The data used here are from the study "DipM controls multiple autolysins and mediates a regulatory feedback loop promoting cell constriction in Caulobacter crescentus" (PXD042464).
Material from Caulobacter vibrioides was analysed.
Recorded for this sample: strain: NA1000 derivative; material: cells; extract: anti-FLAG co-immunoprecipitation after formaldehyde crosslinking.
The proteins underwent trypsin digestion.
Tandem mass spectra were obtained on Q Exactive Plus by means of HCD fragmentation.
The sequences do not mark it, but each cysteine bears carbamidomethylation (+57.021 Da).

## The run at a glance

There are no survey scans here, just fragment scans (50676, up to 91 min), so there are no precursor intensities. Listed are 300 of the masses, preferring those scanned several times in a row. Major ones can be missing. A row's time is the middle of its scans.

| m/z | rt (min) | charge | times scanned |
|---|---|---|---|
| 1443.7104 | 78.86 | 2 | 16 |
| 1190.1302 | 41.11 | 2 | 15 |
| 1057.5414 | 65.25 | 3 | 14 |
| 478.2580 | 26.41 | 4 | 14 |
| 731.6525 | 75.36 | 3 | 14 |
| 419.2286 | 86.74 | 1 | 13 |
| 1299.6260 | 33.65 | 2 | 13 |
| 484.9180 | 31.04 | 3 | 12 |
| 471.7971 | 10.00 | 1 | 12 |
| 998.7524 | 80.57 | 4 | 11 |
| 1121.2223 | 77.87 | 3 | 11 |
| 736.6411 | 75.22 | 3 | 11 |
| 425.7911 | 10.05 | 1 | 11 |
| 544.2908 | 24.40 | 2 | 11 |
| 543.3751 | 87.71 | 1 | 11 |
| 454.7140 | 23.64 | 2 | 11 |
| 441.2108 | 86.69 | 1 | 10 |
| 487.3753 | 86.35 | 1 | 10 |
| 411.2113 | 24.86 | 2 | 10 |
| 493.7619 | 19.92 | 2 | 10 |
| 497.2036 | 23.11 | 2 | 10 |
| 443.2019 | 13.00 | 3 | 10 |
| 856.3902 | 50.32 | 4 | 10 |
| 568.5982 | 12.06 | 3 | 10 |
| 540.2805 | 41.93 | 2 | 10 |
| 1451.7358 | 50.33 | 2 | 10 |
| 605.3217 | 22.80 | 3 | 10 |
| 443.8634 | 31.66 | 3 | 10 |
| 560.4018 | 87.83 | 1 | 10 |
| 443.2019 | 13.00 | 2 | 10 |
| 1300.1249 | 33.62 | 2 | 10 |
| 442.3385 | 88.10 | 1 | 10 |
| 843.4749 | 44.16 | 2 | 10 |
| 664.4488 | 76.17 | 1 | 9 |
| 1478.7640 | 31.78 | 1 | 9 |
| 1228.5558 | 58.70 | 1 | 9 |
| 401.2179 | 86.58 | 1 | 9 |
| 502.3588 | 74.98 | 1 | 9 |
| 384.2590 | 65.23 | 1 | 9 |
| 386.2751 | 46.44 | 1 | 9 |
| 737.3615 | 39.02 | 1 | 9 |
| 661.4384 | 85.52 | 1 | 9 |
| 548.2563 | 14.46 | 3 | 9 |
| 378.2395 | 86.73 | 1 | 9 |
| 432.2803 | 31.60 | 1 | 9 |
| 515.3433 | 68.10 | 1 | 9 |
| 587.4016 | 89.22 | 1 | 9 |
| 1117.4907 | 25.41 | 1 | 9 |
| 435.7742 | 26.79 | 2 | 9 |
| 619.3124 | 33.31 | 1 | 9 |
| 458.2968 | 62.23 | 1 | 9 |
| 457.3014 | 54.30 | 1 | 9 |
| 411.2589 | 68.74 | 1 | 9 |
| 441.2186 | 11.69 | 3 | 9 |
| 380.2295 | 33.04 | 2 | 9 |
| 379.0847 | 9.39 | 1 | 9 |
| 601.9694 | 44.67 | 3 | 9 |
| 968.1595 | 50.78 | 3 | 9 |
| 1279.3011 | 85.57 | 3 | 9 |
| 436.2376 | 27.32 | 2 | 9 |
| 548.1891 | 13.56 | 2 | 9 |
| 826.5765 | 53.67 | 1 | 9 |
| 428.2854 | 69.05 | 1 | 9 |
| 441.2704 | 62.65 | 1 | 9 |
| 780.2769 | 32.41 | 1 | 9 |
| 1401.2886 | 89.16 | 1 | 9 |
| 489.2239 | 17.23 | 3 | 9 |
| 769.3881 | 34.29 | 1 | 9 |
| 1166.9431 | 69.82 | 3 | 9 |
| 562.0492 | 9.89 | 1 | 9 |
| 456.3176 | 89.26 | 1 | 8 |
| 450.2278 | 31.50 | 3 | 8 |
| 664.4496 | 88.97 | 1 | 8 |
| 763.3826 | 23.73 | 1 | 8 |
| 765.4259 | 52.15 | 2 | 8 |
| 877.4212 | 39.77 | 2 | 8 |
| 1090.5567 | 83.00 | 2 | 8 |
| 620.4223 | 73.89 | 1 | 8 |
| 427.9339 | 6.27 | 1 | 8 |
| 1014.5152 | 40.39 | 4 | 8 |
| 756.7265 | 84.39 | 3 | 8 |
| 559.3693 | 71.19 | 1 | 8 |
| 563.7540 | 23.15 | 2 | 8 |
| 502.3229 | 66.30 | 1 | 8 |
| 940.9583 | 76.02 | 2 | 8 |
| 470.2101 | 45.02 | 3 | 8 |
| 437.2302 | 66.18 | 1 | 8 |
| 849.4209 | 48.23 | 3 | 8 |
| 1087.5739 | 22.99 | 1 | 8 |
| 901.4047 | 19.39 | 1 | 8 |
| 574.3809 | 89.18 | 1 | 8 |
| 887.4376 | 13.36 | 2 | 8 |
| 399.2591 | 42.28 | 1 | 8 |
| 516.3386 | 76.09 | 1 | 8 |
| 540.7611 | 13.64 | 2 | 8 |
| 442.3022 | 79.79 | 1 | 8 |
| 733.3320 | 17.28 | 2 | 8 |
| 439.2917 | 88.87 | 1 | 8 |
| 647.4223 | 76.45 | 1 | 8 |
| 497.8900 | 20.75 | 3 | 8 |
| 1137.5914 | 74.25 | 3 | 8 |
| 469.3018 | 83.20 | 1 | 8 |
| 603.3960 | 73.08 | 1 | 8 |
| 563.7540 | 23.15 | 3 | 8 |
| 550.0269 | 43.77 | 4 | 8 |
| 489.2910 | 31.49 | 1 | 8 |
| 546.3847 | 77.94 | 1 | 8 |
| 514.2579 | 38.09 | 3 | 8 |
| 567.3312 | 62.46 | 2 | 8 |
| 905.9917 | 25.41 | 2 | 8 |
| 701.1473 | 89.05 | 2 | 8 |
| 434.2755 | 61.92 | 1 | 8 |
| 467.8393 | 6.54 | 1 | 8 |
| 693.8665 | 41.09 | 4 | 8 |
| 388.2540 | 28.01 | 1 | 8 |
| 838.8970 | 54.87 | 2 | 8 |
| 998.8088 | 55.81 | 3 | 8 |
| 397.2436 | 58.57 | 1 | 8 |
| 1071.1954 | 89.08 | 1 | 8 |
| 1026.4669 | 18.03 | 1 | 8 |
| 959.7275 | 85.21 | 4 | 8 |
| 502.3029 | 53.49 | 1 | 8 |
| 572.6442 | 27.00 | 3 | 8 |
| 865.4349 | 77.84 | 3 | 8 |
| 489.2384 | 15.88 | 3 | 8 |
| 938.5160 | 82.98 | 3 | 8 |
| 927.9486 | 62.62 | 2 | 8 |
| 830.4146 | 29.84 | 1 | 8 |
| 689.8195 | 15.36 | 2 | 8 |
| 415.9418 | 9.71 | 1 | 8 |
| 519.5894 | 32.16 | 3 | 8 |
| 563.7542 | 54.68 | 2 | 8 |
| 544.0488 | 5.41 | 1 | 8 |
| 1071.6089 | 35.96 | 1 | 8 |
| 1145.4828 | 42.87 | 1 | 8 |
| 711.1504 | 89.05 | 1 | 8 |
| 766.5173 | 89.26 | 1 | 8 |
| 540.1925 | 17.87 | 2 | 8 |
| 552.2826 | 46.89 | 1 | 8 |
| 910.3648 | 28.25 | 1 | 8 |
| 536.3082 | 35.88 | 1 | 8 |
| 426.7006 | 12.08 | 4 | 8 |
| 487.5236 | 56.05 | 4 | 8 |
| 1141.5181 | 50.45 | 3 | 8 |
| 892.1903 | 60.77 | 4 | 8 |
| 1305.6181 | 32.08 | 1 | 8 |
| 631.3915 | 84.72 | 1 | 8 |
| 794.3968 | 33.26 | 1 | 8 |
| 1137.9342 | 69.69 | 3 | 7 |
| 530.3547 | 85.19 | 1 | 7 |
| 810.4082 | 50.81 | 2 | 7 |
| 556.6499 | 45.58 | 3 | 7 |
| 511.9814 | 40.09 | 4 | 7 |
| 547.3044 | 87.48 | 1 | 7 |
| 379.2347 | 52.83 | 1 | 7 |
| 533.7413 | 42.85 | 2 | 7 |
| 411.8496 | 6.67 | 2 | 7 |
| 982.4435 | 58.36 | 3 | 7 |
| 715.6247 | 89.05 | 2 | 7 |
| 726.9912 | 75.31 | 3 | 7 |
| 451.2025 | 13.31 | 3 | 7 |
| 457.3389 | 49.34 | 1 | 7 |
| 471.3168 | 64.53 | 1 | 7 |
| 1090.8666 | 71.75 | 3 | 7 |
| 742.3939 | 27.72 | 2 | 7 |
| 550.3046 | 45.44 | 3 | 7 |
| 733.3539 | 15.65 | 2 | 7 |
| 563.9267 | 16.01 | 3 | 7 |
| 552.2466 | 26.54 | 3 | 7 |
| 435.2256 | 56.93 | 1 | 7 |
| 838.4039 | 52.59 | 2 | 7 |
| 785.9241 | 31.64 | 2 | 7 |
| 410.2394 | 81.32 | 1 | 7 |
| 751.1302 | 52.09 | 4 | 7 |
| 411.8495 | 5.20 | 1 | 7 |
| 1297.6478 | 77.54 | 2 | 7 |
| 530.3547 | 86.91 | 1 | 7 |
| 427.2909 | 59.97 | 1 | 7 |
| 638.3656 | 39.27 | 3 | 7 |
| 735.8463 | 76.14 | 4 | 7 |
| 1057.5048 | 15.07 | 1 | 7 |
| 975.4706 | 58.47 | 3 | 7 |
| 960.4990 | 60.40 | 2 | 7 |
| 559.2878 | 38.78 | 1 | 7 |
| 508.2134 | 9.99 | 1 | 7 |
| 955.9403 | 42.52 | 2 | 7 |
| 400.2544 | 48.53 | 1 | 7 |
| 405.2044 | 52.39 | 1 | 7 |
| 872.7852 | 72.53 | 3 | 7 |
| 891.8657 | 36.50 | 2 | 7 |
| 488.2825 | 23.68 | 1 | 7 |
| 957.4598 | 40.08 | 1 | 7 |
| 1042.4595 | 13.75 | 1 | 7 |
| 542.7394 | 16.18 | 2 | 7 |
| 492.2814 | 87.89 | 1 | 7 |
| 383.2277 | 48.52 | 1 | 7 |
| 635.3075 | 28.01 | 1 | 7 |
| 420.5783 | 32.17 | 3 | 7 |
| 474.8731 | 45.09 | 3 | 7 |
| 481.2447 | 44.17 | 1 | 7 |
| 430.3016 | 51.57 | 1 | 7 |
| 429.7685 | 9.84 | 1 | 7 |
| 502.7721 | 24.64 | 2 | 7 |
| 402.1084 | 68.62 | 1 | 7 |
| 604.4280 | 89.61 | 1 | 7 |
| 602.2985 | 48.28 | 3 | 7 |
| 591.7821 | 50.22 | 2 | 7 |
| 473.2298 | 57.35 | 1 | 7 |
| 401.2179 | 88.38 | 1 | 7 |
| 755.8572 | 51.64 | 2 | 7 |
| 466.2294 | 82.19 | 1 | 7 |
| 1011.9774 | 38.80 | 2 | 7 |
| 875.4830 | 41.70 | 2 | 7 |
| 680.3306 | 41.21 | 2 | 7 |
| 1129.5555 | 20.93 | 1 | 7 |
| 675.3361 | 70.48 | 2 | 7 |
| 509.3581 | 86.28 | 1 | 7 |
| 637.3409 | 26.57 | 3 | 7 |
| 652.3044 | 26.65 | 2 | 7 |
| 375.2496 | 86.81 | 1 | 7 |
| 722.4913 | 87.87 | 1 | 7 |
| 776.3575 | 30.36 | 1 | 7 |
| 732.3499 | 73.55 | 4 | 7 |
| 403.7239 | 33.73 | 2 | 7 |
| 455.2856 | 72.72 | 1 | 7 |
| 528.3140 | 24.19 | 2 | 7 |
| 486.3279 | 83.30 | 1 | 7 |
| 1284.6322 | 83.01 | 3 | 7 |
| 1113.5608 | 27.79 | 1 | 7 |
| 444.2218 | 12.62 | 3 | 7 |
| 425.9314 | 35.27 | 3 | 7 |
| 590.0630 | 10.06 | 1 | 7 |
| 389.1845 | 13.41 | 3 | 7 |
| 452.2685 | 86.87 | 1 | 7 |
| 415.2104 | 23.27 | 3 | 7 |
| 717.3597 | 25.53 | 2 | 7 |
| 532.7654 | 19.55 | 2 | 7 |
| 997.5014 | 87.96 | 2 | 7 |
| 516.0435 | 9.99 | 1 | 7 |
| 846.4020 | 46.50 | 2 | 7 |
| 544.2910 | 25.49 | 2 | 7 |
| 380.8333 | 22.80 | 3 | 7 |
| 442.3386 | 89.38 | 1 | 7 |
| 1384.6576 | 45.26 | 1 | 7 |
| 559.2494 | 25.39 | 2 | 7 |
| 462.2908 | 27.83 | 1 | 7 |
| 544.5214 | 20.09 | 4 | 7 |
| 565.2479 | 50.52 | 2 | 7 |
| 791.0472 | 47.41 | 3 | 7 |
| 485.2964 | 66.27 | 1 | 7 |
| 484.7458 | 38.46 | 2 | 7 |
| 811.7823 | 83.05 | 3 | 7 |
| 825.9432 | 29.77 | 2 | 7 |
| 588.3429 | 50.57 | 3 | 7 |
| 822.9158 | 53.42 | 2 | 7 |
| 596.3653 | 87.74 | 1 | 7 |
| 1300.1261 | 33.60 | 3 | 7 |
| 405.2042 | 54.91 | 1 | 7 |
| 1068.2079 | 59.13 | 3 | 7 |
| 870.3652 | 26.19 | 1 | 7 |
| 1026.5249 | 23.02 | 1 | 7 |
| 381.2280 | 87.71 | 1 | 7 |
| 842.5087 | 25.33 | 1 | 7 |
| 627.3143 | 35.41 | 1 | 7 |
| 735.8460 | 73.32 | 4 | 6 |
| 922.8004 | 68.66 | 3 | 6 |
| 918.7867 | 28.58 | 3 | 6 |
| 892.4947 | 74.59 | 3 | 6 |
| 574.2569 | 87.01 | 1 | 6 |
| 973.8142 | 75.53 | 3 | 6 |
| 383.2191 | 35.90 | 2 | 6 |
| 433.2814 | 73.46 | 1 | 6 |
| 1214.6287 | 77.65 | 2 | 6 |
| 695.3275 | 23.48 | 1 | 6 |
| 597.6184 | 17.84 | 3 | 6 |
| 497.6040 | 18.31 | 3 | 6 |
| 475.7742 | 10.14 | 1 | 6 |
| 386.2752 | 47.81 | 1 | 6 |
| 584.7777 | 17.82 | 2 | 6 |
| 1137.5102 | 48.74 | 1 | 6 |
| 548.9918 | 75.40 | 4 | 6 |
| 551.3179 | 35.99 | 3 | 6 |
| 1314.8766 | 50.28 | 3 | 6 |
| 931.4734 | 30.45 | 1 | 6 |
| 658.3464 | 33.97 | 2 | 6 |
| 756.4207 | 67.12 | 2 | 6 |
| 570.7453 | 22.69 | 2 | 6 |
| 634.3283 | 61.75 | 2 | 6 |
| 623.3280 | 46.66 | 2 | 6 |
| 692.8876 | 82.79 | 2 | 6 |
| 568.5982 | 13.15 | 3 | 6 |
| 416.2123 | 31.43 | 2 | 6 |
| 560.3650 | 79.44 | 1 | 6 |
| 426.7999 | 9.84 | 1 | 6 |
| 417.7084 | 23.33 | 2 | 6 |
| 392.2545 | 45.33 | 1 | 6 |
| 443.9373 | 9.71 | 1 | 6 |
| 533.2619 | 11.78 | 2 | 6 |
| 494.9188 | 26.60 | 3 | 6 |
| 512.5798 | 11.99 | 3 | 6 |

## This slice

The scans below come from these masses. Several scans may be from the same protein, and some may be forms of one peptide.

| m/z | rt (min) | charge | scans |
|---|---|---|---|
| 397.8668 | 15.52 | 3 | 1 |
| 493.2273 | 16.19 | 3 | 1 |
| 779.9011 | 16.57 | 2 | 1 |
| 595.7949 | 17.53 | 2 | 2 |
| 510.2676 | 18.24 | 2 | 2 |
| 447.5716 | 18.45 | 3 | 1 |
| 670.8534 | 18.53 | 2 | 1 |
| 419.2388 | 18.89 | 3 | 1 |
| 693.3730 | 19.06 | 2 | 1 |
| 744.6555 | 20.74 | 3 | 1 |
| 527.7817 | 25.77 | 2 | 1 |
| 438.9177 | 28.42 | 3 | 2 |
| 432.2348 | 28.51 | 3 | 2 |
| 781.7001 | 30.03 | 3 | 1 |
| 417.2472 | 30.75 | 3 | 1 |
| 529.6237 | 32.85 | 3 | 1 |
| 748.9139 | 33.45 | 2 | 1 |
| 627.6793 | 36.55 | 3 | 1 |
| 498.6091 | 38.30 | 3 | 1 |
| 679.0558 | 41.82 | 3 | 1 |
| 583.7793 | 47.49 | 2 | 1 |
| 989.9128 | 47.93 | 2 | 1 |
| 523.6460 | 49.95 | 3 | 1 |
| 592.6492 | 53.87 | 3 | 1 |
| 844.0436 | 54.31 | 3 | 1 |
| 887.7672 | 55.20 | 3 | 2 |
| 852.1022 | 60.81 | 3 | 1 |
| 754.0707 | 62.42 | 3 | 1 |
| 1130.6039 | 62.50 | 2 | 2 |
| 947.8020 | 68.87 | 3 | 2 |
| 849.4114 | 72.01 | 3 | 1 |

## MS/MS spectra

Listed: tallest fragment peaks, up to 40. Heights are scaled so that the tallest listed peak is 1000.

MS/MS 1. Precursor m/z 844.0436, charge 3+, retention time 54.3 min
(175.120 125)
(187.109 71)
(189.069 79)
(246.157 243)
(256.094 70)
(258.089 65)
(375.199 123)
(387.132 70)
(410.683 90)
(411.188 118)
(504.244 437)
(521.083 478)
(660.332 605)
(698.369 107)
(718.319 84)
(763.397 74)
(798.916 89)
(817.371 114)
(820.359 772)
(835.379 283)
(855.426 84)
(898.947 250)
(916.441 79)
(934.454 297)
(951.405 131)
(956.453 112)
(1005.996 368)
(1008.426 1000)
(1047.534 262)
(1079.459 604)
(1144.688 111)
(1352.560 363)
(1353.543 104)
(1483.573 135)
Fragment matches:
y1 +R: 175.120
y2 +A: 246.157
y3 +E: 375.199
y4 +E: 504.244
y6 +GV: 660.332
y7 +C: 820.359
y7++: 410.683
y8 +M: 951.405
y9 +G: 1008.426
y10 +A: 1079.459
y13 +GSE: 1352.560
b8: 835.379
b9 +V: 934.454
b10 +I: 1047.534
b8-H2O: 817.371
b9-H2O: 916.441
int MG: 189.069
Best candidate: VAYTDDGLVIMGSEAGMCGVEEAR [very high]
Protein: Glutamate synthase [NADPH] large chain (gltB, A0A0H3CDU5)

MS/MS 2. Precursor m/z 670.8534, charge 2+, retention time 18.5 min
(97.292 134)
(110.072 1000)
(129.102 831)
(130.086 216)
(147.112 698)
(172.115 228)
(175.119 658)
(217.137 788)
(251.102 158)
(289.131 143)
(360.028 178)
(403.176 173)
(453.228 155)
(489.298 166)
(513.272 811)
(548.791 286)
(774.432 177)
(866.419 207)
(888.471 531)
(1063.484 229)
Fragment matches:
y1 +K: 147.112
y7: 774.432
y8 +N: 888.471
y9++ +H: 513.272
y10++ +A: 548.791
b4: 453.228
b8: 866.419
y1-H2O: 129.102
y1-NH3: 130.086
a2: 217.137
immonium H: 110.072
Best candidate: MLAHNGEINTIK [very high]
Protein: Glutamate synthase [NADPH] large chain (gltB, A0A0H3CDU5)

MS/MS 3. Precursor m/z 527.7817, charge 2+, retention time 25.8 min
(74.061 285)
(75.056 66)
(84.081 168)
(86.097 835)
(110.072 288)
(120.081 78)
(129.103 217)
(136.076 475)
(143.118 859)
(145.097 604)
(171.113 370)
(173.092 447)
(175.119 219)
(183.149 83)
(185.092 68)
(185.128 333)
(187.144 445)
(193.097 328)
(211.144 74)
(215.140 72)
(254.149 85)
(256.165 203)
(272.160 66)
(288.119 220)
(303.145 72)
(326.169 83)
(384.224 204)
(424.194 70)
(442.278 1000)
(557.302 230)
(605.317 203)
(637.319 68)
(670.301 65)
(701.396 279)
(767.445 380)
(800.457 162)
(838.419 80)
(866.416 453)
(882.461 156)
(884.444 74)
Fragment matches:
y1 +R: 175.119
y4 +PAV: 442.278
y5 +D: 557.302
y7 +PL: 767.445
y7++: 384.224
y8 +D: 882.461
b2 +TA: 173.092
b3 +D: 288.119
a1: 74.061
a2: 145.097
int AV-CO: 143.118
int AV: 171.113
int PL-CO: 183.149
int PL: 211.144
int DPL: 326.169
immonium L/I: 86.097
Best candidate: TADPLDPAVR [very high]
Protein: Xylan alpha-1,2-glucuronidase (CCNA_02902, A0A0H3CDD7)

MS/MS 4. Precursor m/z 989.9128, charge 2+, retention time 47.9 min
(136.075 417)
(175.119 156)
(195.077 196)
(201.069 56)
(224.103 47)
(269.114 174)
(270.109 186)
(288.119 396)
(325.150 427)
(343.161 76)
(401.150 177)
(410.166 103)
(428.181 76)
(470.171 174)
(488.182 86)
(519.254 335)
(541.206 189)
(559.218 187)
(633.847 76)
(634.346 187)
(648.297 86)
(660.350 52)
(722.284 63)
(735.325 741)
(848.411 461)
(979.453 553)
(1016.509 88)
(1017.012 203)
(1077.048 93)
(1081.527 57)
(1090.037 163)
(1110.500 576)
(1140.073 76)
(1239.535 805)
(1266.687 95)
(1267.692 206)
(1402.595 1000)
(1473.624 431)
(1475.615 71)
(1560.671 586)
Fragment matches:
y1 +R: 175.119
y4 +SQE: 519.254
y5 +E: 648.297
y6 +S: 735.325
y7 +L: 848.411
y8 +M: 979.453
y9 +M: 1110.500
y10 +E: 1239.535
y11 +Y: 1402.595
y12 +A: 1473.624
y13 +S: 1560.671
b3 +ETG: 288.119
b3-H2O: 270.109
b4-H2O: 401.150
b5-H2O: 488.182
b6-H2O: 559.218
b7-H2O: 722.284
immonium Y: 136.075
Best candidate: ETGMSAYEMMLSESQER [very high]
Protein: Phosphoribosylformylglycinamidine synthase subunit PurL (purL, Q9A5F0)

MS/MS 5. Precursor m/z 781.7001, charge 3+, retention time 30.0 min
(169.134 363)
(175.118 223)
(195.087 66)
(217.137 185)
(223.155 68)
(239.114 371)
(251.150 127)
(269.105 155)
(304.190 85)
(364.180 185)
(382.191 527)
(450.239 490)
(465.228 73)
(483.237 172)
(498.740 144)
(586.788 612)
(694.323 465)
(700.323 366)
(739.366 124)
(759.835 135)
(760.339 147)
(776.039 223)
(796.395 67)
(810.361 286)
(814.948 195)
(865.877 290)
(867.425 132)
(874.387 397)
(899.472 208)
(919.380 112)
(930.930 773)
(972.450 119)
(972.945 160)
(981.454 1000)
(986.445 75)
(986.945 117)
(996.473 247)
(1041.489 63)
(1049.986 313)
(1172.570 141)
Fragment matches:
y1 +R: 175.118
y4++ +LYR: 304.190
y6 +YE: 899.472
y6++: 450.239
y9 +TGD: 1172.570
y9++: 586.788
y12++ +ACD: 759.835
y13++ +T: 810.361
y14++ +Q: 874.387
y15++ +L: 930.930
y16++ +T: 981.454
y17++ +H: 1049.986
y17+++: 700.323
b3 +LMH: 382.191
b4 +T: 483.237
y14-NH3++: 865.877
y16-H2O++: 972.450
y16-NH3++: 972.945
b3-H2O: 364.180
b4-H2O: 465.228
a2: 217.137
int HT: 239.114
int MH: 269.105
y12++ 13C: 760.339
Best candidate: LMHTLQTACDTGDYELYRR [very high]
Protein: Glutamate synthase [NADPH] large chain (gltB, A0A0H3CDU5)

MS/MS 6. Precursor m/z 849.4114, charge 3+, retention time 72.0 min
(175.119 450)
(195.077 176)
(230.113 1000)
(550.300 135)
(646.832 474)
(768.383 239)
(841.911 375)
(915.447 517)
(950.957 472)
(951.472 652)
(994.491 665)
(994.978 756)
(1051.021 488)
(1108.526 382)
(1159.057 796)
Fragment matches:
y1 +R: 175.119
y4 +IFD: 550.300
y9: 1108.526
y11++ +LA: 646.832
y14++ +GAD: 768.383
y15++ +F: 841.911
y16++ +F: 915.447
y17++ +A: 950.957
y18++ +S: 994.491
y19++ +L: 1051.021
y21++ +TD: 1159.057
b2 +TQ: 230.113
Best candidate: TQTDLSAFFGADLATADRDIFDR [very high]
Protein: Serine hydroxymethyltransferase (glyA, Q9A8J6)

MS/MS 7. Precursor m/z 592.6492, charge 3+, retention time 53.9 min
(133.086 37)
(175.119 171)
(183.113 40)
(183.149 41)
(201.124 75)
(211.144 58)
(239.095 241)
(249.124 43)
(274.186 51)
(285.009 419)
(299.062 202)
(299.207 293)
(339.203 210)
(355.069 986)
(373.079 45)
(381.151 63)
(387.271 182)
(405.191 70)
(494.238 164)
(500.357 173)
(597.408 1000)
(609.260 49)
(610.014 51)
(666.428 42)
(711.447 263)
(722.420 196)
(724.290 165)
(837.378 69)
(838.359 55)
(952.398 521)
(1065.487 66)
Fragment matches:
y1 +R: 175.119
y2 +V: 274.186
y3 +L: 387.271
y4 +L: 500.357
y5 +P: 597.408
y5++: 299.207
y6 +N: 711.447
b4: 381.151
b5 +L: 494.238
b6 +D: 609.260
b7 +D: 724.290
b8 +L: 837.378
b9 +D: 952.398
b10 +L: 1065.487
int PL-CO: 183.149
int PL: 211.144
Best candidate: GGEHLDDLDLNPLLVR [very high]
Protein: Glutamate synthase [NADPH] large chain (gltB, A0A0H3CDU5)

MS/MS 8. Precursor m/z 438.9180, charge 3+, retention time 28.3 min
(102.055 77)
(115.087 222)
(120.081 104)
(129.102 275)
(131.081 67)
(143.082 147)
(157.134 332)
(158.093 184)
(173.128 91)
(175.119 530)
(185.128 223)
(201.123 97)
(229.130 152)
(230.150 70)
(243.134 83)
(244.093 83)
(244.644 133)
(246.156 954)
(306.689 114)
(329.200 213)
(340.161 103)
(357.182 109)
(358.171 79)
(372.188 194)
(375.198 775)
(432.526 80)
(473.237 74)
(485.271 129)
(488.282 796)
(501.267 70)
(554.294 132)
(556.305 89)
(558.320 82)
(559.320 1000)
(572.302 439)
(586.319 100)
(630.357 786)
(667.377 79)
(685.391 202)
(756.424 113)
Fragment matches:
y1 +R: 175.119
y2 +A: 246.156
y3 +E: 375.198
y4 +L: 488.282
y4++: 244.644
y5 +A: 559.320
y6 +A: 630.357
b2 +VT: 201.123
b5 +KGD: 501.267
b6 +A: 572.302
b7 +L: 685.391
b8 +A: 756.424
y1-NH3: 158.093
y2-NH3: 229.130
y3-NH3: 358.171
b6-H2O: 554.294
b7-H2O: 667.377
a2: 173.128
int AA-CO: 115.087
int AA: 143.082
int AL-CO: 157.134
int AL: 185.128
int TK: 230.150
int LE: 243.134
int GDA: 244.093
int KGDA: 372.188
immonium E: 102.055
Best candidate: VTKGDALAALEAR [very high]
Protein: Dihydrolipoyllysine-residue succinyltransferase component of 2-oxoglutarate dehydrogenase complex (sucB, A0A0H3C529)

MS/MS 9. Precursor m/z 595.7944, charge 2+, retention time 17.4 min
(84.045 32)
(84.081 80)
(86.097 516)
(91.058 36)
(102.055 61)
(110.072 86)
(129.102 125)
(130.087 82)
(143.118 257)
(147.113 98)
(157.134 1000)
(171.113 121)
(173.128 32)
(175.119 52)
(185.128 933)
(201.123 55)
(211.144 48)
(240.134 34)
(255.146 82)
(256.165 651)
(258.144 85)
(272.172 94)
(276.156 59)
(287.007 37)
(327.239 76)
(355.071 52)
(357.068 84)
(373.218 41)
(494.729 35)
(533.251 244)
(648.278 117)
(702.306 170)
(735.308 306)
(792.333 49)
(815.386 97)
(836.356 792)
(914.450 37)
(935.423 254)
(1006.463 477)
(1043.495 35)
Fragment matches:
y1 +R: 175.119
y2 +P: 272.172
y3 +T: 373.218
y4 +C: 533.251
y5 +D: 648.278
y6 +S: 735.308
y7 +T: 836.356
y8 +V: 935.423
y9 +A: 1006.463
b2 +AI: 185.128
b3 +A: 256.165
y2-NH3: 255.146
y9-H2O++: 494.729
a2: 157.134
int AV-CO: 143.118
int AV: 171.113
int VT-CO: 173.128
int VT: 201.123
immonium L/I: 86.097
Best candidate: AIAVTSDCTPR [very high]
Protein: Phosphoribosylformylglycinamidine synthase subunit PurL (purL, Q9A5F0)

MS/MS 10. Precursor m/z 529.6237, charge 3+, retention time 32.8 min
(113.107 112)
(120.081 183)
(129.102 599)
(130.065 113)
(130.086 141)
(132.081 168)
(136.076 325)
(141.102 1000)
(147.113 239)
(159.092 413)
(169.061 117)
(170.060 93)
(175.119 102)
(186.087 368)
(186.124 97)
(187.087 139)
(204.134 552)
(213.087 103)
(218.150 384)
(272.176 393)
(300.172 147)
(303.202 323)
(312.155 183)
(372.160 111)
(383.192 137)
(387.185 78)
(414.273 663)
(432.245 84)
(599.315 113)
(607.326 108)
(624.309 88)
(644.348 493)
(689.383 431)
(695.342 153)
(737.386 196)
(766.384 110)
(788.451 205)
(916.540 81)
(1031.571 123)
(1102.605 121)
Fragment matches:
y1 +K: 147.113
y2 +G: 204.134
y3 +V: 303.202
y4 +E: 432.245
y7 +GSL: 689.383
y8 +V: 788.451
y9 +K: 916.540
y10 +D: 1031.571
y11 +A: 1102.605
y13++ +GQ: 644.348
y14++ +W: 737.386
b2 +IW: 300.172
y1-H2O: 129.102
y1-NH3: 130.086
y2-H2O: 186.124
y12-NH3++: 607.326
a2: 272.176
int GQ: 186.087
int GSLE: 387.185
immonium W: 159.092
Best candidate: IWGQADKVGSLEVGK [very high]
Protein: Imidazolonepropionase related amidohydrolase (CCNA_02051, A0A0H3C8U8)

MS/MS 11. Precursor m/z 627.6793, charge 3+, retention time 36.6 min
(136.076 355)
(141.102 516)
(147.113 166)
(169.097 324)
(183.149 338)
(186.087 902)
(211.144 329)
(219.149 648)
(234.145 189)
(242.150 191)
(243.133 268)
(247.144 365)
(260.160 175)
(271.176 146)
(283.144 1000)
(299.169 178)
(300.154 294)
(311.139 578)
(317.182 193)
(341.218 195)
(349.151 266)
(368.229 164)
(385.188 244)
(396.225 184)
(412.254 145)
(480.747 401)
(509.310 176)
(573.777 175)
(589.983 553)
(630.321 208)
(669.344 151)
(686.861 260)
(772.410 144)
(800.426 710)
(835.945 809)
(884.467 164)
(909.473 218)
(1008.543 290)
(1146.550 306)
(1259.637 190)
Fragment matches:
y1 +K: 147.113
y2 +S: 234.145
y9++: 480.747
y11 +AD: 1146.550
y11++: 573.777
y12 +I: 1259.637
y12++: 630.321
y13++ +L: 686.861
y16++ +GGL: 800.426
y17++ +A: 835.945
y18++ +P: 884.467
y18+++: 589.983
b2 +LP: 211.144
b5 +AGG: 396.225
b6 +L: 509.310
a2: 183.149
a5: 368.229
int AGG: 186.087
int AGGL: 299.169
int IAD: 300.154
int GGLL: 341.218
Best candidate: LPAGGLLIADDRNVGANSK [very high]
Protein: Myo-inositol-hexaphosphate 3-phosphohydrolase (CCNA_01353, A0A0H3C7P7)

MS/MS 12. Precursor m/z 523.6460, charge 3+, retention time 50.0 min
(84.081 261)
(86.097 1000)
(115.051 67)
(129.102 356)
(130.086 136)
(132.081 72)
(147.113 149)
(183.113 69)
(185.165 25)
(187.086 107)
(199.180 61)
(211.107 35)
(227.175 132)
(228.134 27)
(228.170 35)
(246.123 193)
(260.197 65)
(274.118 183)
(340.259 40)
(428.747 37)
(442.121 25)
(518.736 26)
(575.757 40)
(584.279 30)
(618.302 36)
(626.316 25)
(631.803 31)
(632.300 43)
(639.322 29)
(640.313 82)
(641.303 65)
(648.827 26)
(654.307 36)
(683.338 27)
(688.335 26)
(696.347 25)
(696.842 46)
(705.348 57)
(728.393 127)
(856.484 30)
Fragment matches: -
Best candidate: not identified

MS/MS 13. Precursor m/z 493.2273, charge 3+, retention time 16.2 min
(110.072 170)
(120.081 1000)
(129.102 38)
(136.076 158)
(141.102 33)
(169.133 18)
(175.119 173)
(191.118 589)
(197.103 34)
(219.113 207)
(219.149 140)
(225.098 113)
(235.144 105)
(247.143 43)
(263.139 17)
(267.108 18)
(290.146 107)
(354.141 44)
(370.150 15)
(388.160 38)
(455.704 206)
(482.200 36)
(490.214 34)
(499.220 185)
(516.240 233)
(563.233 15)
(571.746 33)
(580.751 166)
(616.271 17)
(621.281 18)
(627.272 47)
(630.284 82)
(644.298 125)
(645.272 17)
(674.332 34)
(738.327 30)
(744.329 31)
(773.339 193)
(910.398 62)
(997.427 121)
Fragment matches:
y1 +R: 175.119
y2 +D: 290.146
y4 +PE: 516.240
y5 +Q: 644.298
y6 +E: 773.339
y7 +H: 910.398
y7++: 455.704
y8 +S: 997.427
y8++: 499.220
y9++ +Y: 580.751
y10++ +V: 630.284
b2 +AF: 219.113
y5-NH3: 627.272
y8-H2O++: 490.214
y9-H2O++: 571.746
y10-H2O++: 621.281
a2: 191.118
int SH-CO: 197.103
int FV-CO: 219.149
int SH: 225.098
int VY-CO: 235.144
int FV: 247.143
int VY: 263.139
int HE: 267.108
int SHE: 354.141
int YSH-H2O: 370.150
int YSH: 388.160
int SHEQ: 482.200
immonium H: 110.072
immonium F: 120.081
immonium Y: 136.076
Best candidate: AFVYSHEQPEDR [very high]
Protein: Xylan alpha-1,2-glucuronidase (CCNA_02902, A0A0H3CDD7)

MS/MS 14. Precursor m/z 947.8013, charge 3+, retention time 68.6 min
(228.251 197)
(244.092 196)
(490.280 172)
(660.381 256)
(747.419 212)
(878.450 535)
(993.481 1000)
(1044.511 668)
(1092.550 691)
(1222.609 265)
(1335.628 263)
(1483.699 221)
Fragment matches:
y4: 490.280
y6 +AV: 660.381
y7 +S: 747.419
y8 +M: 878.450
y9 +D: 993.481
y10 +V: 1092.550
y12 +NE: 1335.628
b10: 1044.511
int NE: 244.092
Best candidate: LKEAQNSAAMLTTFNEVDMSAVMALR [high]
Protein: Dihydrolipoyllysine-residue succinyltransferase component of 2-oxoglutarate dehydrogenase complex (sucB, A0A0H3C529)

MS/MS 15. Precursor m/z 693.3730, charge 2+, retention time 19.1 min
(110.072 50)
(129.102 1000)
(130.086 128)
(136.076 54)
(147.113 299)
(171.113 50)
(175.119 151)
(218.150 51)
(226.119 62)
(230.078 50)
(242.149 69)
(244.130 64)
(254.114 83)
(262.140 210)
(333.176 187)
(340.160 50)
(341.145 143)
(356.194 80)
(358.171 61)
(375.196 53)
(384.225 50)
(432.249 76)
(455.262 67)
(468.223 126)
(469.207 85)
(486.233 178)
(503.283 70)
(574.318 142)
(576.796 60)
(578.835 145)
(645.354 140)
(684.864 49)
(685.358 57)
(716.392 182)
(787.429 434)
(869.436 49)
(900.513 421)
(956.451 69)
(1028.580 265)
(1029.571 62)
Fragment matches:
y1 +K: 147.113
y2 +D: 262.140
y3 +A: 333.176
y4 +V: 432.249
y5 +A: 503.283
y6 +A: 574.318
y7 +A: 645.354
y8 +A: 716.392
y9 +A: 787.429
y10 +L: 900.513
y11 +Q: 1028.580
y12++ +K: 578.835
b2 +ND: 230.078
b3 +K: 358.171
b4 +Q: 486.233
y1-H2O: 129.102
y1-NH3: 130.086
y2-H2O: 244.130
b3-H2O: 340.160
b3-NH3: 341.145
b4-H2O: 468.223
b4-NH3: 469.207
parent-NH3++: 684.864
int AV: 171.113
int QL: 242.149
int QLAA: 384.225
Best candidate: NDKQLAAAAAVADK [very high]
Protein: DEAD-box ATP-dependent RNA helicase RhpA (CCNA_00878, A0A0H3C5T6)

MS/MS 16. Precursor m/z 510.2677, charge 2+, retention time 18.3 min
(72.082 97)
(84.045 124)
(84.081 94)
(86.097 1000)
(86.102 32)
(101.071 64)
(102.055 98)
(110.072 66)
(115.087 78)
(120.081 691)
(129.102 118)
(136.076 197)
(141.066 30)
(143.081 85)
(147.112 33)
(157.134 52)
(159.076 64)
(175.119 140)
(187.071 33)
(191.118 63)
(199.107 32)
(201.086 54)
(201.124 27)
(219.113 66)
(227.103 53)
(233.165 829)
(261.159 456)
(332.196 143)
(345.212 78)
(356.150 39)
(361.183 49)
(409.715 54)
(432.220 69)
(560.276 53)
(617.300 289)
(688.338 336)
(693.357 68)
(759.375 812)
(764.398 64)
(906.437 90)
Fragment matches:
y1 +R: 175.119
y3 +GE: 361.183
y4 +A: 432.220
y5 +Q: 560.276
y6 +G: 617.300
y7 +A: 688.338
y8 +A: 759.375
y9 +F: 906.437
b2 +LF: 261.159
b3 +A: 332.196
a2: 233.165
int AA-CO: 115.087
int AA: 143.081
int GE-CO: 159.076
int GE: 187.071
int FA-CO: 191.118
int FA: 219.113
immonium E-H2O: 84.045
immonium L/I: 86.097
immonium Q: 101.071
immonium E: 102.055
immonium F: 120.081
Best candidate: LFAAGQAGER [very high]
Protein: Glutamate synthase [NADPH] large chain (gltB, A0A0H3CDU5)

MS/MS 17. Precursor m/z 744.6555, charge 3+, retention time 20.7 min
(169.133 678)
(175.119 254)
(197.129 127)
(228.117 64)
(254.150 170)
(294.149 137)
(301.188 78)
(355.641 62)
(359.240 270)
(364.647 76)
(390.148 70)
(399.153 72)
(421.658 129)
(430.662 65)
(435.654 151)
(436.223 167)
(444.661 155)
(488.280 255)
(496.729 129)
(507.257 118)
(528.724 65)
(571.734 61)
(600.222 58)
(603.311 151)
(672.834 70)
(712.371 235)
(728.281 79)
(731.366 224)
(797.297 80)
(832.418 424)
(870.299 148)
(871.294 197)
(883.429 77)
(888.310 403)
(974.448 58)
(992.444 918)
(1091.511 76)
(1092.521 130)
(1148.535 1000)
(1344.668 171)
Fragment matches:
y1 +R: 175.119
y3 +AL: 359.240
y4 +E: 488.280
y5 +D: 603.311
y6 +Q: 731.366
y7 +T: 832.418
y8 +C: 992.444
y8++: 496.729
y9 +V: 1091.511
y10 +G: 1148.535
y12 +PV: 1344.668
y12++: 672.834
b6: 728.281
b6++: 364.647
b7 +C: 888.310
b7++: 444.661
y8-H2O: 974.448
b6-H2O++: 355.641
b7-H2O: 870.299
b7-NH3: 871.294
b7-H2O++: 435.654
int PV-CO: 169.133
int PV: 197.129
int PVG: 254.150
int CTQ: 390.148
Best candidate: QCHSNTCPVGVCTQDEALR [very high]
Protein: Glutamate synthase [NADPH] large chain (gltB, A0A0H3CDU5)

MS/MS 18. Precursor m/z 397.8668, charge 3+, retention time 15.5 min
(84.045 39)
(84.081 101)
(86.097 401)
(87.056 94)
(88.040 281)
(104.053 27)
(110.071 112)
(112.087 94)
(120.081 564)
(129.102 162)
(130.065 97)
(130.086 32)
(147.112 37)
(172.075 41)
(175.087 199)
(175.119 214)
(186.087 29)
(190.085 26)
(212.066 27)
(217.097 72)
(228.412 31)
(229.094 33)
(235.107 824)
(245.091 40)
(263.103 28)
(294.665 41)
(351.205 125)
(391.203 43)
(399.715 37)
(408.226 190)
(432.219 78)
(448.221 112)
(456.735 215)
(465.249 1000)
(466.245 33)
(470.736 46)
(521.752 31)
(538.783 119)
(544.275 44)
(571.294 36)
Fragment matches:
y1 +R: 175.119
y3 +QE: 432.219
y4++ +R: 294.665
y5++ +L: 351.205
y6++ +N: 408.226
y7++ +N: 465.249
y8++ +F: 538.783
b2 +DF: 263.103
y4-NH3: 571.294
y6-NH3++: 399.715
y7-NH3++: 456.735
b2-H2O: 245.091
a1: 88.040
a2: 235.107
int NN: 229.094
immonium E-H2O: 84.045
immonium L/I: 86.097
immonium N: 87.056
immonium R-NH3: 112.087
immonium F: 120.081
Best candidate: DFNNLRQER [very high]
Protein: Imidazolonepropionase related amidohydrolase (CCNA_02051, A0A0H3C8U8)

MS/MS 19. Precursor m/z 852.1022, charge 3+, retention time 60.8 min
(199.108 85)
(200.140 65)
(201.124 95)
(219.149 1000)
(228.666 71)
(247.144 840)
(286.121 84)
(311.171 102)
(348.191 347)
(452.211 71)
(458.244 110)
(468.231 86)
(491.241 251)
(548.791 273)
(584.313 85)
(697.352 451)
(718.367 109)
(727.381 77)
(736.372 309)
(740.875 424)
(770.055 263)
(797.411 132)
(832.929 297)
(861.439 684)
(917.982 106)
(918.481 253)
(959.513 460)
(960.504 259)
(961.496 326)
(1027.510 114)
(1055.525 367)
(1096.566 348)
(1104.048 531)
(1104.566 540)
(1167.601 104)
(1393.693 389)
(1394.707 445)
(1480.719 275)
Fragment matches:
y4: 491.241
y6 +NI: 718.367
y9 +GAL: 959.513
y10 +H: 1096.566
y10++: 548.791
y11 +A: 1167.601
y11++: 584.313
y13 +PE: 1393.693
y13++: 697.352
y14 +S: 1480.719
y14++: 740.875
y15++ +L: 797.411
y16++ +A: 832.929
y17++ +G: 861.439
y18++ +L: 917.982
y21++ +GMS: 1055.525
y22++ +P: 1104.048
y22+++: 736.372
y23+++ +T: 770.055
b2 +FV: 247.144
b3 +T: 348.191
b10: 961.496
a2: 219.149
int TP: 199.108
int VT: 201.124
int PGM: 286.121
y13 13C: 1394.707
Best candidate: FVTPGMSLGALSPEAHGALNIAMNR [very high]
Protein: Glutamate synthase [NADPH] large chain (gltB, A0A0H3CDU5)

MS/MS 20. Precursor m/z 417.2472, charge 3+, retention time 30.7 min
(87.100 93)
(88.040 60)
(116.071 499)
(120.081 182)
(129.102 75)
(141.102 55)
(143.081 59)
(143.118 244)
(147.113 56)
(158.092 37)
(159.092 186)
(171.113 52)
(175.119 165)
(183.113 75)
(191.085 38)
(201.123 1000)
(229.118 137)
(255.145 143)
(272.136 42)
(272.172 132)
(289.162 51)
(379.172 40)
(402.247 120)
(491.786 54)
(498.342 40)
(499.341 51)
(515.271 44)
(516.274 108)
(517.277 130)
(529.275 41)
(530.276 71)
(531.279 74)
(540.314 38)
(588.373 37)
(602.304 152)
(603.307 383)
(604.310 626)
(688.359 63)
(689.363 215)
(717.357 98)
Fragment matches:
y1 +K: 147.113
y5: 588.373
y9++: 491.786
y10++ +P: 540.314
b2 +GL: 171.113
y1-H2O: 129.102
a2: 143.118
Best candidate: GLPSGHLTVQLK [high]
Protein: Glutamate synthase [NADPH] large chain (gltB, A0A0H3CDU5)

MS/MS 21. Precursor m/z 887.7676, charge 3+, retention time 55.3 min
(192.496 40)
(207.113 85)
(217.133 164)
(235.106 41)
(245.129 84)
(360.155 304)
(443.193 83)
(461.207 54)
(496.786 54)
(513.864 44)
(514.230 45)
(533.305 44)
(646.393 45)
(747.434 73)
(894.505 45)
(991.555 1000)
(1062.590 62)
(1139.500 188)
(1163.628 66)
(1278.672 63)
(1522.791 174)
Fragment matches:
y5: 533.305
y6 +I: 646.393
y7 +T: 747.434
y8 +F: 894.505
y9 +P: 991.555
y10 +A: 1062.590
y11 +T: 1163.628
y12 +D: 1278.672
y14 +PF: 1522.791
b2 +AY: 235.106
b10: 1139.500
a2: 207.113
int PF-CO: 217.133
int PF: 245.129
int PFD: 360.155
Best candidate: AYMTCNKNGVPFDTAPFTITSGIR [high]
Protein: Serine hydroxymethyltransferase (glyA, Q9A8J6)

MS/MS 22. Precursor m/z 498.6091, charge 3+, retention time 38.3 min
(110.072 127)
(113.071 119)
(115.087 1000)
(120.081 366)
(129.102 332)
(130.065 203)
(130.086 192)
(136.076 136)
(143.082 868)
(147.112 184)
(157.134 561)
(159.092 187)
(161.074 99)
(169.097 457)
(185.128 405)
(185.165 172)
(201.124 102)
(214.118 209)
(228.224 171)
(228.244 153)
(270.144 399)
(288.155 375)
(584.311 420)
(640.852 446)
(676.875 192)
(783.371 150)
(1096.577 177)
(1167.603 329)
Fragment matches:
y1 +K: 147.112
y9: 1096.577
y10++ +A: 584.311
y11++ +L: 640.852
b2 +AA: 143.082
b3 +A: 214.118
y1-H2O: 129.102
y1-NH3: 130.086
a2: 115.087
int AL-CO: 157.134
int AL: 185.128
immonium F: 120.081
immonium Y: 136.076
Best candidate: AAALADTFRPYGIK [high]
Protein: Xylan alpha-1,2-glucuronidase (CCNA_02902, A0A0H3CDD7)

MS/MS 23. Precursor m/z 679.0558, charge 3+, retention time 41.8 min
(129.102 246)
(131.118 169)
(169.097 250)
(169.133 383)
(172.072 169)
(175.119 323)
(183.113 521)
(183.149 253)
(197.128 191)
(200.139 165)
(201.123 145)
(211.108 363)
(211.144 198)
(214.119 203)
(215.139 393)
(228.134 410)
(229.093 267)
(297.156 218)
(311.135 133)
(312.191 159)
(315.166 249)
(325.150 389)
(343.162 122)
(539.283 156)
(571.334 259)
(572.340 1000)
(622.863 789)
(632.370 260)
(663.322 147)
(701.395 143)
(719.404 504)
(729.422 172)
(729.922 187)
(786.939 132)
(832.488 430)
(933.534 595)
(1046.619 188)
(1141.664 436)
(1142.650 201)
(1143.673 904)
Fragment matches:
y11: 1141.664
y11++: 571.334
y1-H2O: 129.102
a2: 215.139
a3: 312.191
Best candidate: LEPVSSPAIPNGTLVIKDGK [low]
Protein: Imidazolonepropionase related amidohydrolase (CCNA_02051, A0A0H3C8U8), if the peptide is right

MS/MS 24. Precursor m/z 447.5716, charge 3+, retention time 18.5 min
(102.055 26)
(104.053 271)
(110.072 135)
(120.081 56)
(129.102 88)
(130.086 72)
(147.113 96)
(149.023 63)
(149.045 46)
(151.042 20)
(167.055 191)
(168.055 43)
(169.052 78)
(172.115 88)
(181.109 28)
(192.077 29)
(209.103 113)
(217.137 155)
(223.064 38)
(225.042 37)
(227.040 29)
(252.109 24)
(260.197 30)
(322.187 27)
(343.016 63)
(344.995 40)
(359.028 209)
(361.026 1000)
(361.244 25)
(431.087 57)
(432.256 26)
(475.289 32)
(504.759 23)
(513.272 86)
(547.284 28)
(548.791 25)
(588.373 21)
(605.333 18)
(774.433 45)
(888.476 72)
The same neutral mass as scan 2, in a different charge state and at about the same time. The peaks in common include that scan's y1, y7, y8, y9++ and y10++.
Fragment matches:
y1 +K: 147.113
y2 +I: 260.197
y3 +T: 361.244
y4 +N: 475.289
y5 +I: 588.373
y7 +GE: 774.433
y8 +N: 888.476
y9++ +H: 513.272
y10++ +A: 548.791
y11++ +L: 605.333
y1-H2O: 129.102
y1-NH3: 130.086
y9-NH3++: 504.759
a2: 217.137
int LAH: 322.187
immonium E: 102.055
immonium M: 104.053
immonium H: 110.072
Best candidate: MLAHNGEINTIK [very high]
Protein: Glutamate synthase [NADPH] large chain (gltB, A0A0H3CDU5)

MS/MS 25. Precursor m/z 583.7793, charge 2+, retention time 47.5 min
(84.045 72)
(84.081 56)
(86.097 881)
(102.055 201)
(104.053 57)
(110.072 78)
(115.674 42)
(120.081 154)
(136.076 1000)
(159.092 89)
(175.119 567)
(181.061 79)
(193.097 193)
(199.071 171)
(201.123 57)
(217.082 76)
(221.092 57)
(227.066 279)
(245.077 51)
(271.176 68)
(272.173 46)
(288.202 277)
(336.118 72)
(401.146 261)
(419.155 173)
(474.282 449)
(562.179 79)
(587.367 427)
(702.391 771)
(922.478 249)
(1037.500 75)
Fragment matches:
y1 +R: 175.119
y2 +L: 288.202
y3 +W: 474.282
y4 +L: 587.367
y5 +D: 702.391
y7 +GY: 922.478
y8 +D: 1037.500
b2 +ED: 245.077
y2-NH3: 271.176
b2-H2O: 227.066
b5-H2O: 562.179
a1: 102.055
a2: 217.082
int GY-CO: 193.097
int GY: 221.092
int DGY: 336.118
immonium E-H2O: 84.045
immonium L/I: 86.097
immonium Y: 136.076
immonium W: 159.092
Best candidate: EDGYDLWLR [very high]
Protein: Xylan alpha-1,2-glucuronidase (CCNA_02902, A0A0H3CDD7)

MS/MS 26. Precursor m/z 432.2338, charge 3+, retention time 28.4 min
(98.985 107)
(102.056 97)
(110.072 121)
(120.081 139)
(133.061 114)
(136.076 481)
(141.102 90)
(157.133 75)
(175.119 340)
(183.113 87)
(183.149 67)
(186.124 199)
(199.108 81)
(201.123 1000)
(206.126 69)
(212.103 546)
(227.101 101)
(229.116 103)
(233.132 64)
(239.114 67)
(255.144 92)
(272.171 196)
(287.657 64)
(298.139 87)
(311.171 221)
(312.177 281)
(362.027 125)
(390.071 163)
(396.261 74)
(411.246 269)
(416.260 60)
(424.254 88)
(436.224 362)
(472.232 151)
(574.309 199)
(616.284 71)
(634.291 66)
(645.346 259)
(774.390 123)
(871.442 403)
Fragment matches:
y1 +R: 175.119
y2 +H: 312.177
y3 +V: 411.246
y3++: 206.126
y4 +Y: 574.309
y4++: 287.657
y5 +A: 645.346
y6 +E: 774.390
y7 +P: 871.442
y7++: 436.224
b4: 424.254
a2: 183.149
a4: 396.261
int PE-CO: 199.108
int PN: 212.103
int PE: 227.101
int PEA: 298.139
int PNV: 311.171
immonium E: 102.056
immonium H: 110.072
immonium Y: 136.076
Best candidate: LPNVPEAYVHR [very high]
Protein: DEAD-box ATP-dependent RNA helicase RhpA (CCNA_00878, A0A0H3C5T6)

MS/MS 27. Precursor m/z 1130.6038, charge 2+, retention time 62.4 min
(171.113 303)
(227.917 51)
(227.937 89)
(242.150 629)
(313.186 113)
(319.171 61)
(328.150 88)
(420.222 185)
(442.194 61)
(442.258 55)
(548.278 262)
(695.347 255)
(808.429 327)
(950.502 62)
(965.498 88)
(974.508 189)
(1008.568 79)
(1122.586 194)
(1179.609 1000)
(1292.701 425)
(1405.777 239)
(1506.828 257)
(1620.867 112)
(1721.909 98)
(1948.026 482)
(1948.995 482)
Fragment matches:
y3 +SGR: 319.171
y4 +T: 420.222
y6 +GA: 548.278
y7 +F: 695.347
y8 +L: 808.429
y11 +NTV: 1122.586
y12 +G: 1179.609
y13 +I: 1292.701
y14 +L: 1405.777
y15 +T: 1506.828
y16 +N: 1620.867
y17 +T: 1721.909
y19 +PE: 1948.026
y19++: 974.508
b2 +GL: 171.113
b3 +A: 242.150
b4 +A: 313.186
y19-H2O++: 965.498
int PET: 328.150
int PETN: 442.194
Best candidate: GLAAPETNTLIGNTVLFGATSGR [very high]
Protein: Glutamate synthase [NADPH] large chain (gltB, A0A0H3CDU5)

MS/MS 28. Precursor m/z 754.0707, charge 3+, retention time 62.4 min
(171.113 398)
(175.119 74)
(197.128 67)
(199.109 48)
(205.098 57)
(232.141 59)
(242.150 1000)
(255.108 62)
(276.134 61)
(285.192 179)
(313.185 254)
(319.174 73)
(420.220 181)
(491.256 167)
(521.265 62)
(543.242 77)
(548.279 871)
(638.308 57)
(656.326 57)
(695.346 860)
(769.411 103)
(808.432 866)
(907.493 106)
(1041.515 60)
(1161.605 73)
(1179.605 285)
The same neutral mass as scan 27, in a different charge state and at about the same time. Shared peaks include that scan's b3, b4, y3, y4, y6, y7, y8 and y12.
Fragment matches:
y1 +R: 175.119
y2 +G: 232.141
y3 +S: 319.174
y4 +T: 420.220
y5 +A: 491.256
y6 +G: 548.279
y7 +F: 695.346
y8 +L: 808.432
y9 +V: 907.493
y12 +GNT: 1179.605
b2 +GL: 171.113
b3 +A: 242.150
b4 +A: 313.185
y12-H2O: 1161.605
a4: 285.192
int FG: 205.098
int FGA: 276.134
int PETNT: 543.242
int PETNTL: 656.326
Best candidate: GLAAPETNTLIGNTVLFGATSGR [very high]
Protein: Glutamate synthase [NADPH] large chain (gltB, A0A0H3CDU5)

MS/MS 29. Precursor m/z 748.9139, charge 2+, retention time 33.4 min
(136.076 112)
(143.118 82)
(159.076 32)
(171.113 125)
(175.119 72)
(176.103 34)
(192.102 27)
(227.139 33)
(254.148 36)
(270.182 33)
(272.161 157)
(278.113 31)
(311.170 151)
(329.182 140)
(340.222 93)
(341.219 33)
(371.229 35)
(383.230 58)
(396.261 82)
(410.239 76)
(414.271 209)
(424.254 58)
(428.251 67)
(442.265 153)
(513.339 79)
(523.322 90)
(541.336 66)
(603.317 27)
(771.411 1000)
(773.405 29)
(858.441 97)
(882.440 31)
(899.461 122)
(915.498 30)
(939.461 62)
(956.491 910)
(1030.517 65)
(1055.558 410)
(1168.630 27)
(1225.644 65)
Fragment matches:
y1 +R: 175.119
y7: 603.317
y9 +PA: 771.411
y10 +Q: 899.461
y11 +G: 956.491
y12 +V: 1055.558
y13 +L: 1168.630
b2 +GL: 171.113
b3 +T: 272.161
b4 +G: 329.182
b5 +L: 442.265
b6 +V: 541.336
y10-NH3: 882.440
y11-NH3: 939.461
b3-H2O: 254.148
b4-H2O: 311.170
b5-H2O: 424.254
b6-H2O: 523.322
a2: 143.118
a5: 414.271
a6: 513.339
int TG: 159.076
int GLV: 270.182
int TGLV: 371.229
Best candidate: GLTGLVGQPASAAAGAR [very high]
Protein: Xylan alpha-1,2-glucuronidase (CCNA_02902, A0A0H3CDD7)

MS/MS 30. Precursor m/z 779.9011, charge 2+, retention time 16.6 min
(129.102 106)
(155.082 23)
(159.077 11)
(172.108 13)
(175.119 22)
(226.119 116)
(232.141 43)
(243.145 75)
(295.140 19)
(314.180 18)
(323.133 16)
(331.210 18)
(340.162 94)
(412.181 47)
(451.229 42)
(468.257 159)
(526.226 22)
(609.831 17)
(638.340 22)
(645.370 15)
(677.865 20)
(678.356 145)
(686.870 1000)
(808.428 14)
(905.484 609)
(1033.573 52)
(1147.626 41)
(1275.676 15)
Fragment matches:
y1 +R: 175.119
y2 +G: 232.141
y3 +V: 331.210
y6 +NTV: 645.370
y7 +Y: 808.428
y8 +P: 905.484
y9 +K: 1033.573
y10 +N: 1147.626
y11++ +A: 609.831
y12 +G: 1275.676
y12++: 638.340
y13++ +P: 686.870
b5: 412.181
b6 +N: 526.226
y3-NH3: 314.180
y13-H2O++: 677.865
y13-NH3++: 678.356
b4-H2O: 323.133
a2: 159.077
int PG: 155.082
int PGA: 226.119
int NK: 243.145
int PGAN: 340.162
int PGANK: 468.257
Best candidate: ADPGANKPYNTVVGR [very high]
Protein: Glutamate synthase [NADPH] large chain (gltB, A0A0H3CDU5)

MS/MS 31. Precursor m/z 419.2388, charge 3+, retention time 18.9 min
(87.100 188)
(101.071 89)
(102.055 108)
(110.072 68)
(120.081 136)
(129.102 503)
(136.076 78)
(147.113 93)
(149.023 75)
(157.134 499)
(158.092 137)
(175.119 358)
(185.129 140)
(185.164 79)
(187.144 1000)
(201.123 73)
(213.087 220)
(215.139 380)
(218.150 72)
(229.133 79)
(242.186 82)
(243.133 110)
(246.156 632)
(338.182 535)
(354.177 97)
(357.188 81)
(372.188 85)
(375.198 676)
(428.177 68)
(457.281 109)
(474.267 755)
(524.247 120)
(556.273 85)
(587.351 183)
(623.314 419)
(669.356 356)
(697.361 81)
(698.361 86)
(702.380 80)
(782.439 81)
Fragment matches:
y1 +R: 175.119
y2 +A: 246.156
y3 +E: 375.198
y4 +V: 474.267
y5 +I: 587.351
y6 +D: 702.380
b2 +LK: 242.186
b5 +AGS: 457.281
b7 +PD: 669.356
b8 +I: 782.439
y1-NH3: 158.092
y2-NH3: 229.133
y3-H2O: 357.188
immonium E: 102.055
Best candidate: LKAGSPDIVEAR [very high]
Protein: Imidazolonepropionase related amidohydrolase (CCNA_02051, A0A0H3C8U8)

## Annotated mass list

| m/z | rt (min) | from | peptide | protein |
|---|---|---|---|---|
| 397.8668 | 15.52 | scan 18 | DFNNLRQER | Imidazolonepropionase related amidohydrolase (A0A0H3C8U8) |
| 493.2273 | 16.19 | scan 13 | AFVYSHEQPEDR | Xylan alpha-1,2-glucuronidase (A0A0H3CDD7) |
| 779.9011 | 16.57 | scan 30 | ADPGANKPYNTVVGR | gltB |
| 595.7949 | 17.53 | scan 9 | AIAVTSDCTPR | purL |
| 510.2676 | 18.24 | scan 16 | LFAAGQAGER | gltB |
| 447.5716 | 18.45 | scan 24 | MLAHNGEINTIK | gltB |
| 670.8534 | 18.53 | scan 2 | MLAHNGEINTIK | gltB |
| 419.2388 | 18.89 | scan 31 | LKAGSPDIVEAR | Imidazolonepropionase related amidohydrolase (A0A0H3C8U8) |
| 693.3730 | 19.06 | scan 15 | NDKQLAAAAAVADK | DEAD-box ATP-dependent RNA helicase RhpA (A0A0H3C5T6) |
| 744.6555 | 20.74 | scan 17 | QCHSNTCPVGVCTQDEALR | gltB |
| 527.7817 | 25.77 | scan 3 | TADPLDPAVR | Xylan alpha-1,2-glucuronidase (A0A0H3CDD7) |
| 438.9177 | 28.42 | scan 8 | VTKGDALAALEAR | sucB |
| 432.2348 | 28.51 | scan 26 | LPNVPEAYVHR | DEAD-box ATP-dependent RNA helicase RhpA (A0A0H3C5T6) |
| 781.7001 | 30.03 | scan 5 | LMHTLQTACDTGDYELYRR | gltB |
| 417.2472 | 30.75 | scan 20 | GLPSGHLTVQLK | gltB |
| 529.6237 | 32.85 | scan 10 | IWGQADKVGSLEVGK | Imidazolonepropionase related amidohydrolase (A0A0H3C8U8) |
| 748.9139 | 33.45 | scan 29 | GLTGLVGQPASAAAGAR | Xylan alpha-1,2-glucuronidase (A0A0H3CDD7) |
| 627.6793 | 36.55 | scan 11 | LPAGGLLIADDRNVGANSK | Myo-inositol-hexaphosphate 3-phosphohydrolase (A0A0H3C7P7) |
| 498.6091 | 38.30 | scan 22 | AAALADTFRPYGIK | Xylan alpha-1,2-glucuronidase (A0A0H3CDD7) |
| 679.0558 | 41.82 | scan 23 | LEPVSSPAIPNGTLVIKDGK (uncertain) | Imidazolonepropionase related amidohydrolase (A0A0H3C8U8), if the peptide is right |
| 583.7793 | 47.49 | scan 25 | EDGYDLWLR | Xylan alpha-1,2-glucuronidase (A0A0H3CDD7) |
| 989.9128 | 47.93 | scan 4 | ETGMSAYEMMLSESQER | purL |
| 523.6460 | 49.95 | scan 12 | not assigned | - |
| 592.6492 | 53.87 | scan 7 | GGEHLDDLDLNPLLVR | gltB |
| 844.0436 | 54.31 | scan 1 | VAYTDDGLVIMGSEAGMCGVEEAR | gltB |
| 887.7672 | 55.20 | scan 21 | AYMTCNKNGVPFDTAPFTITSGIR | glyA |
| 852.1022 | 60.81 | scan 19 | FVTPGMSLGALSPEAHGALNIAMNR | gltB |
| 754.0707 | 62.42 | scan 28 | GLAAPETNTLIGNTVLFGATSGR | gltB |
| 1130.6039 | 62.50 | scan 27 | GLAAPETNTLIGNTVLFGATSGR | gltB |
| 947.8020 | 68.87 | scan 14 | LKEAQNSAAMLTTFNEVDMSAVMALR | sucB |
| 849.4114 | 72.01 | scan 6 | TQTDLSAFFGADLATADRDIFDR | glyA |

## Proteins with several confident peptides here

- Scans 1, 2, 5, 7, 16, 17, 19, 20, 24, 27, 28 and 30: 10 peptides of Glutamate synthase [NADPH] large chain (gltB, A0A0H3CDU5). These scans cover residues 256-267, 382-405, 823-841, 882-906, 1136-1154, 1203-1233, 1287-1298 and 1341-1373 of its 1508 residues.
- Scans 3, 13, 22, 25 and 29: 5 peptides of Xylan alpha-1,2-glucuronidase (CCNA_02902, A0A0H3CDD7). These scans cover residues 20-28, 66-82, 235-248, 266-275 and 336-347 of its 711 residues.
- Scans 4 and 9: 2 peptides of Phosphoribosylformylglycinamidine synthase subunit PurL (purL, Q9A5F0). These scans cover residues 303-319 and 455-465 of its 739 residues.
- Scans 6 and 21: 2 peptides of Serine hydroxymethyltransferase (glyA, Q9A8J6). These scans cover residues 3-25 and 346-369 of its 429 residues.
- Scans 8 and 14: 2 peptides of Dihydrolipoyllysine-residue succinyltransferase component of 2-oxoglutarate dehydrogenase complex (sucB, A0A0H3C529). These scans cover residues 141-153 and 189-214 of its 402 residues.
- Scans 10, 18 and 31: 3 peptides of Imidazolonepropionase related amidohydrolase (CCNA_02051, A0A0H3C8U8). These scans cover residues 179-190, 347-355 and 382-396 of its 450 residues. Scan 23 may belong here too.
- Scans 15 and 26: 2 peptides of DEAD-box ATP-dependent RNA helicase RhpA (CCNA_00878, A0A0H3C5T6). These scans cover residues 322-332 and 375-388 of its 476 residues.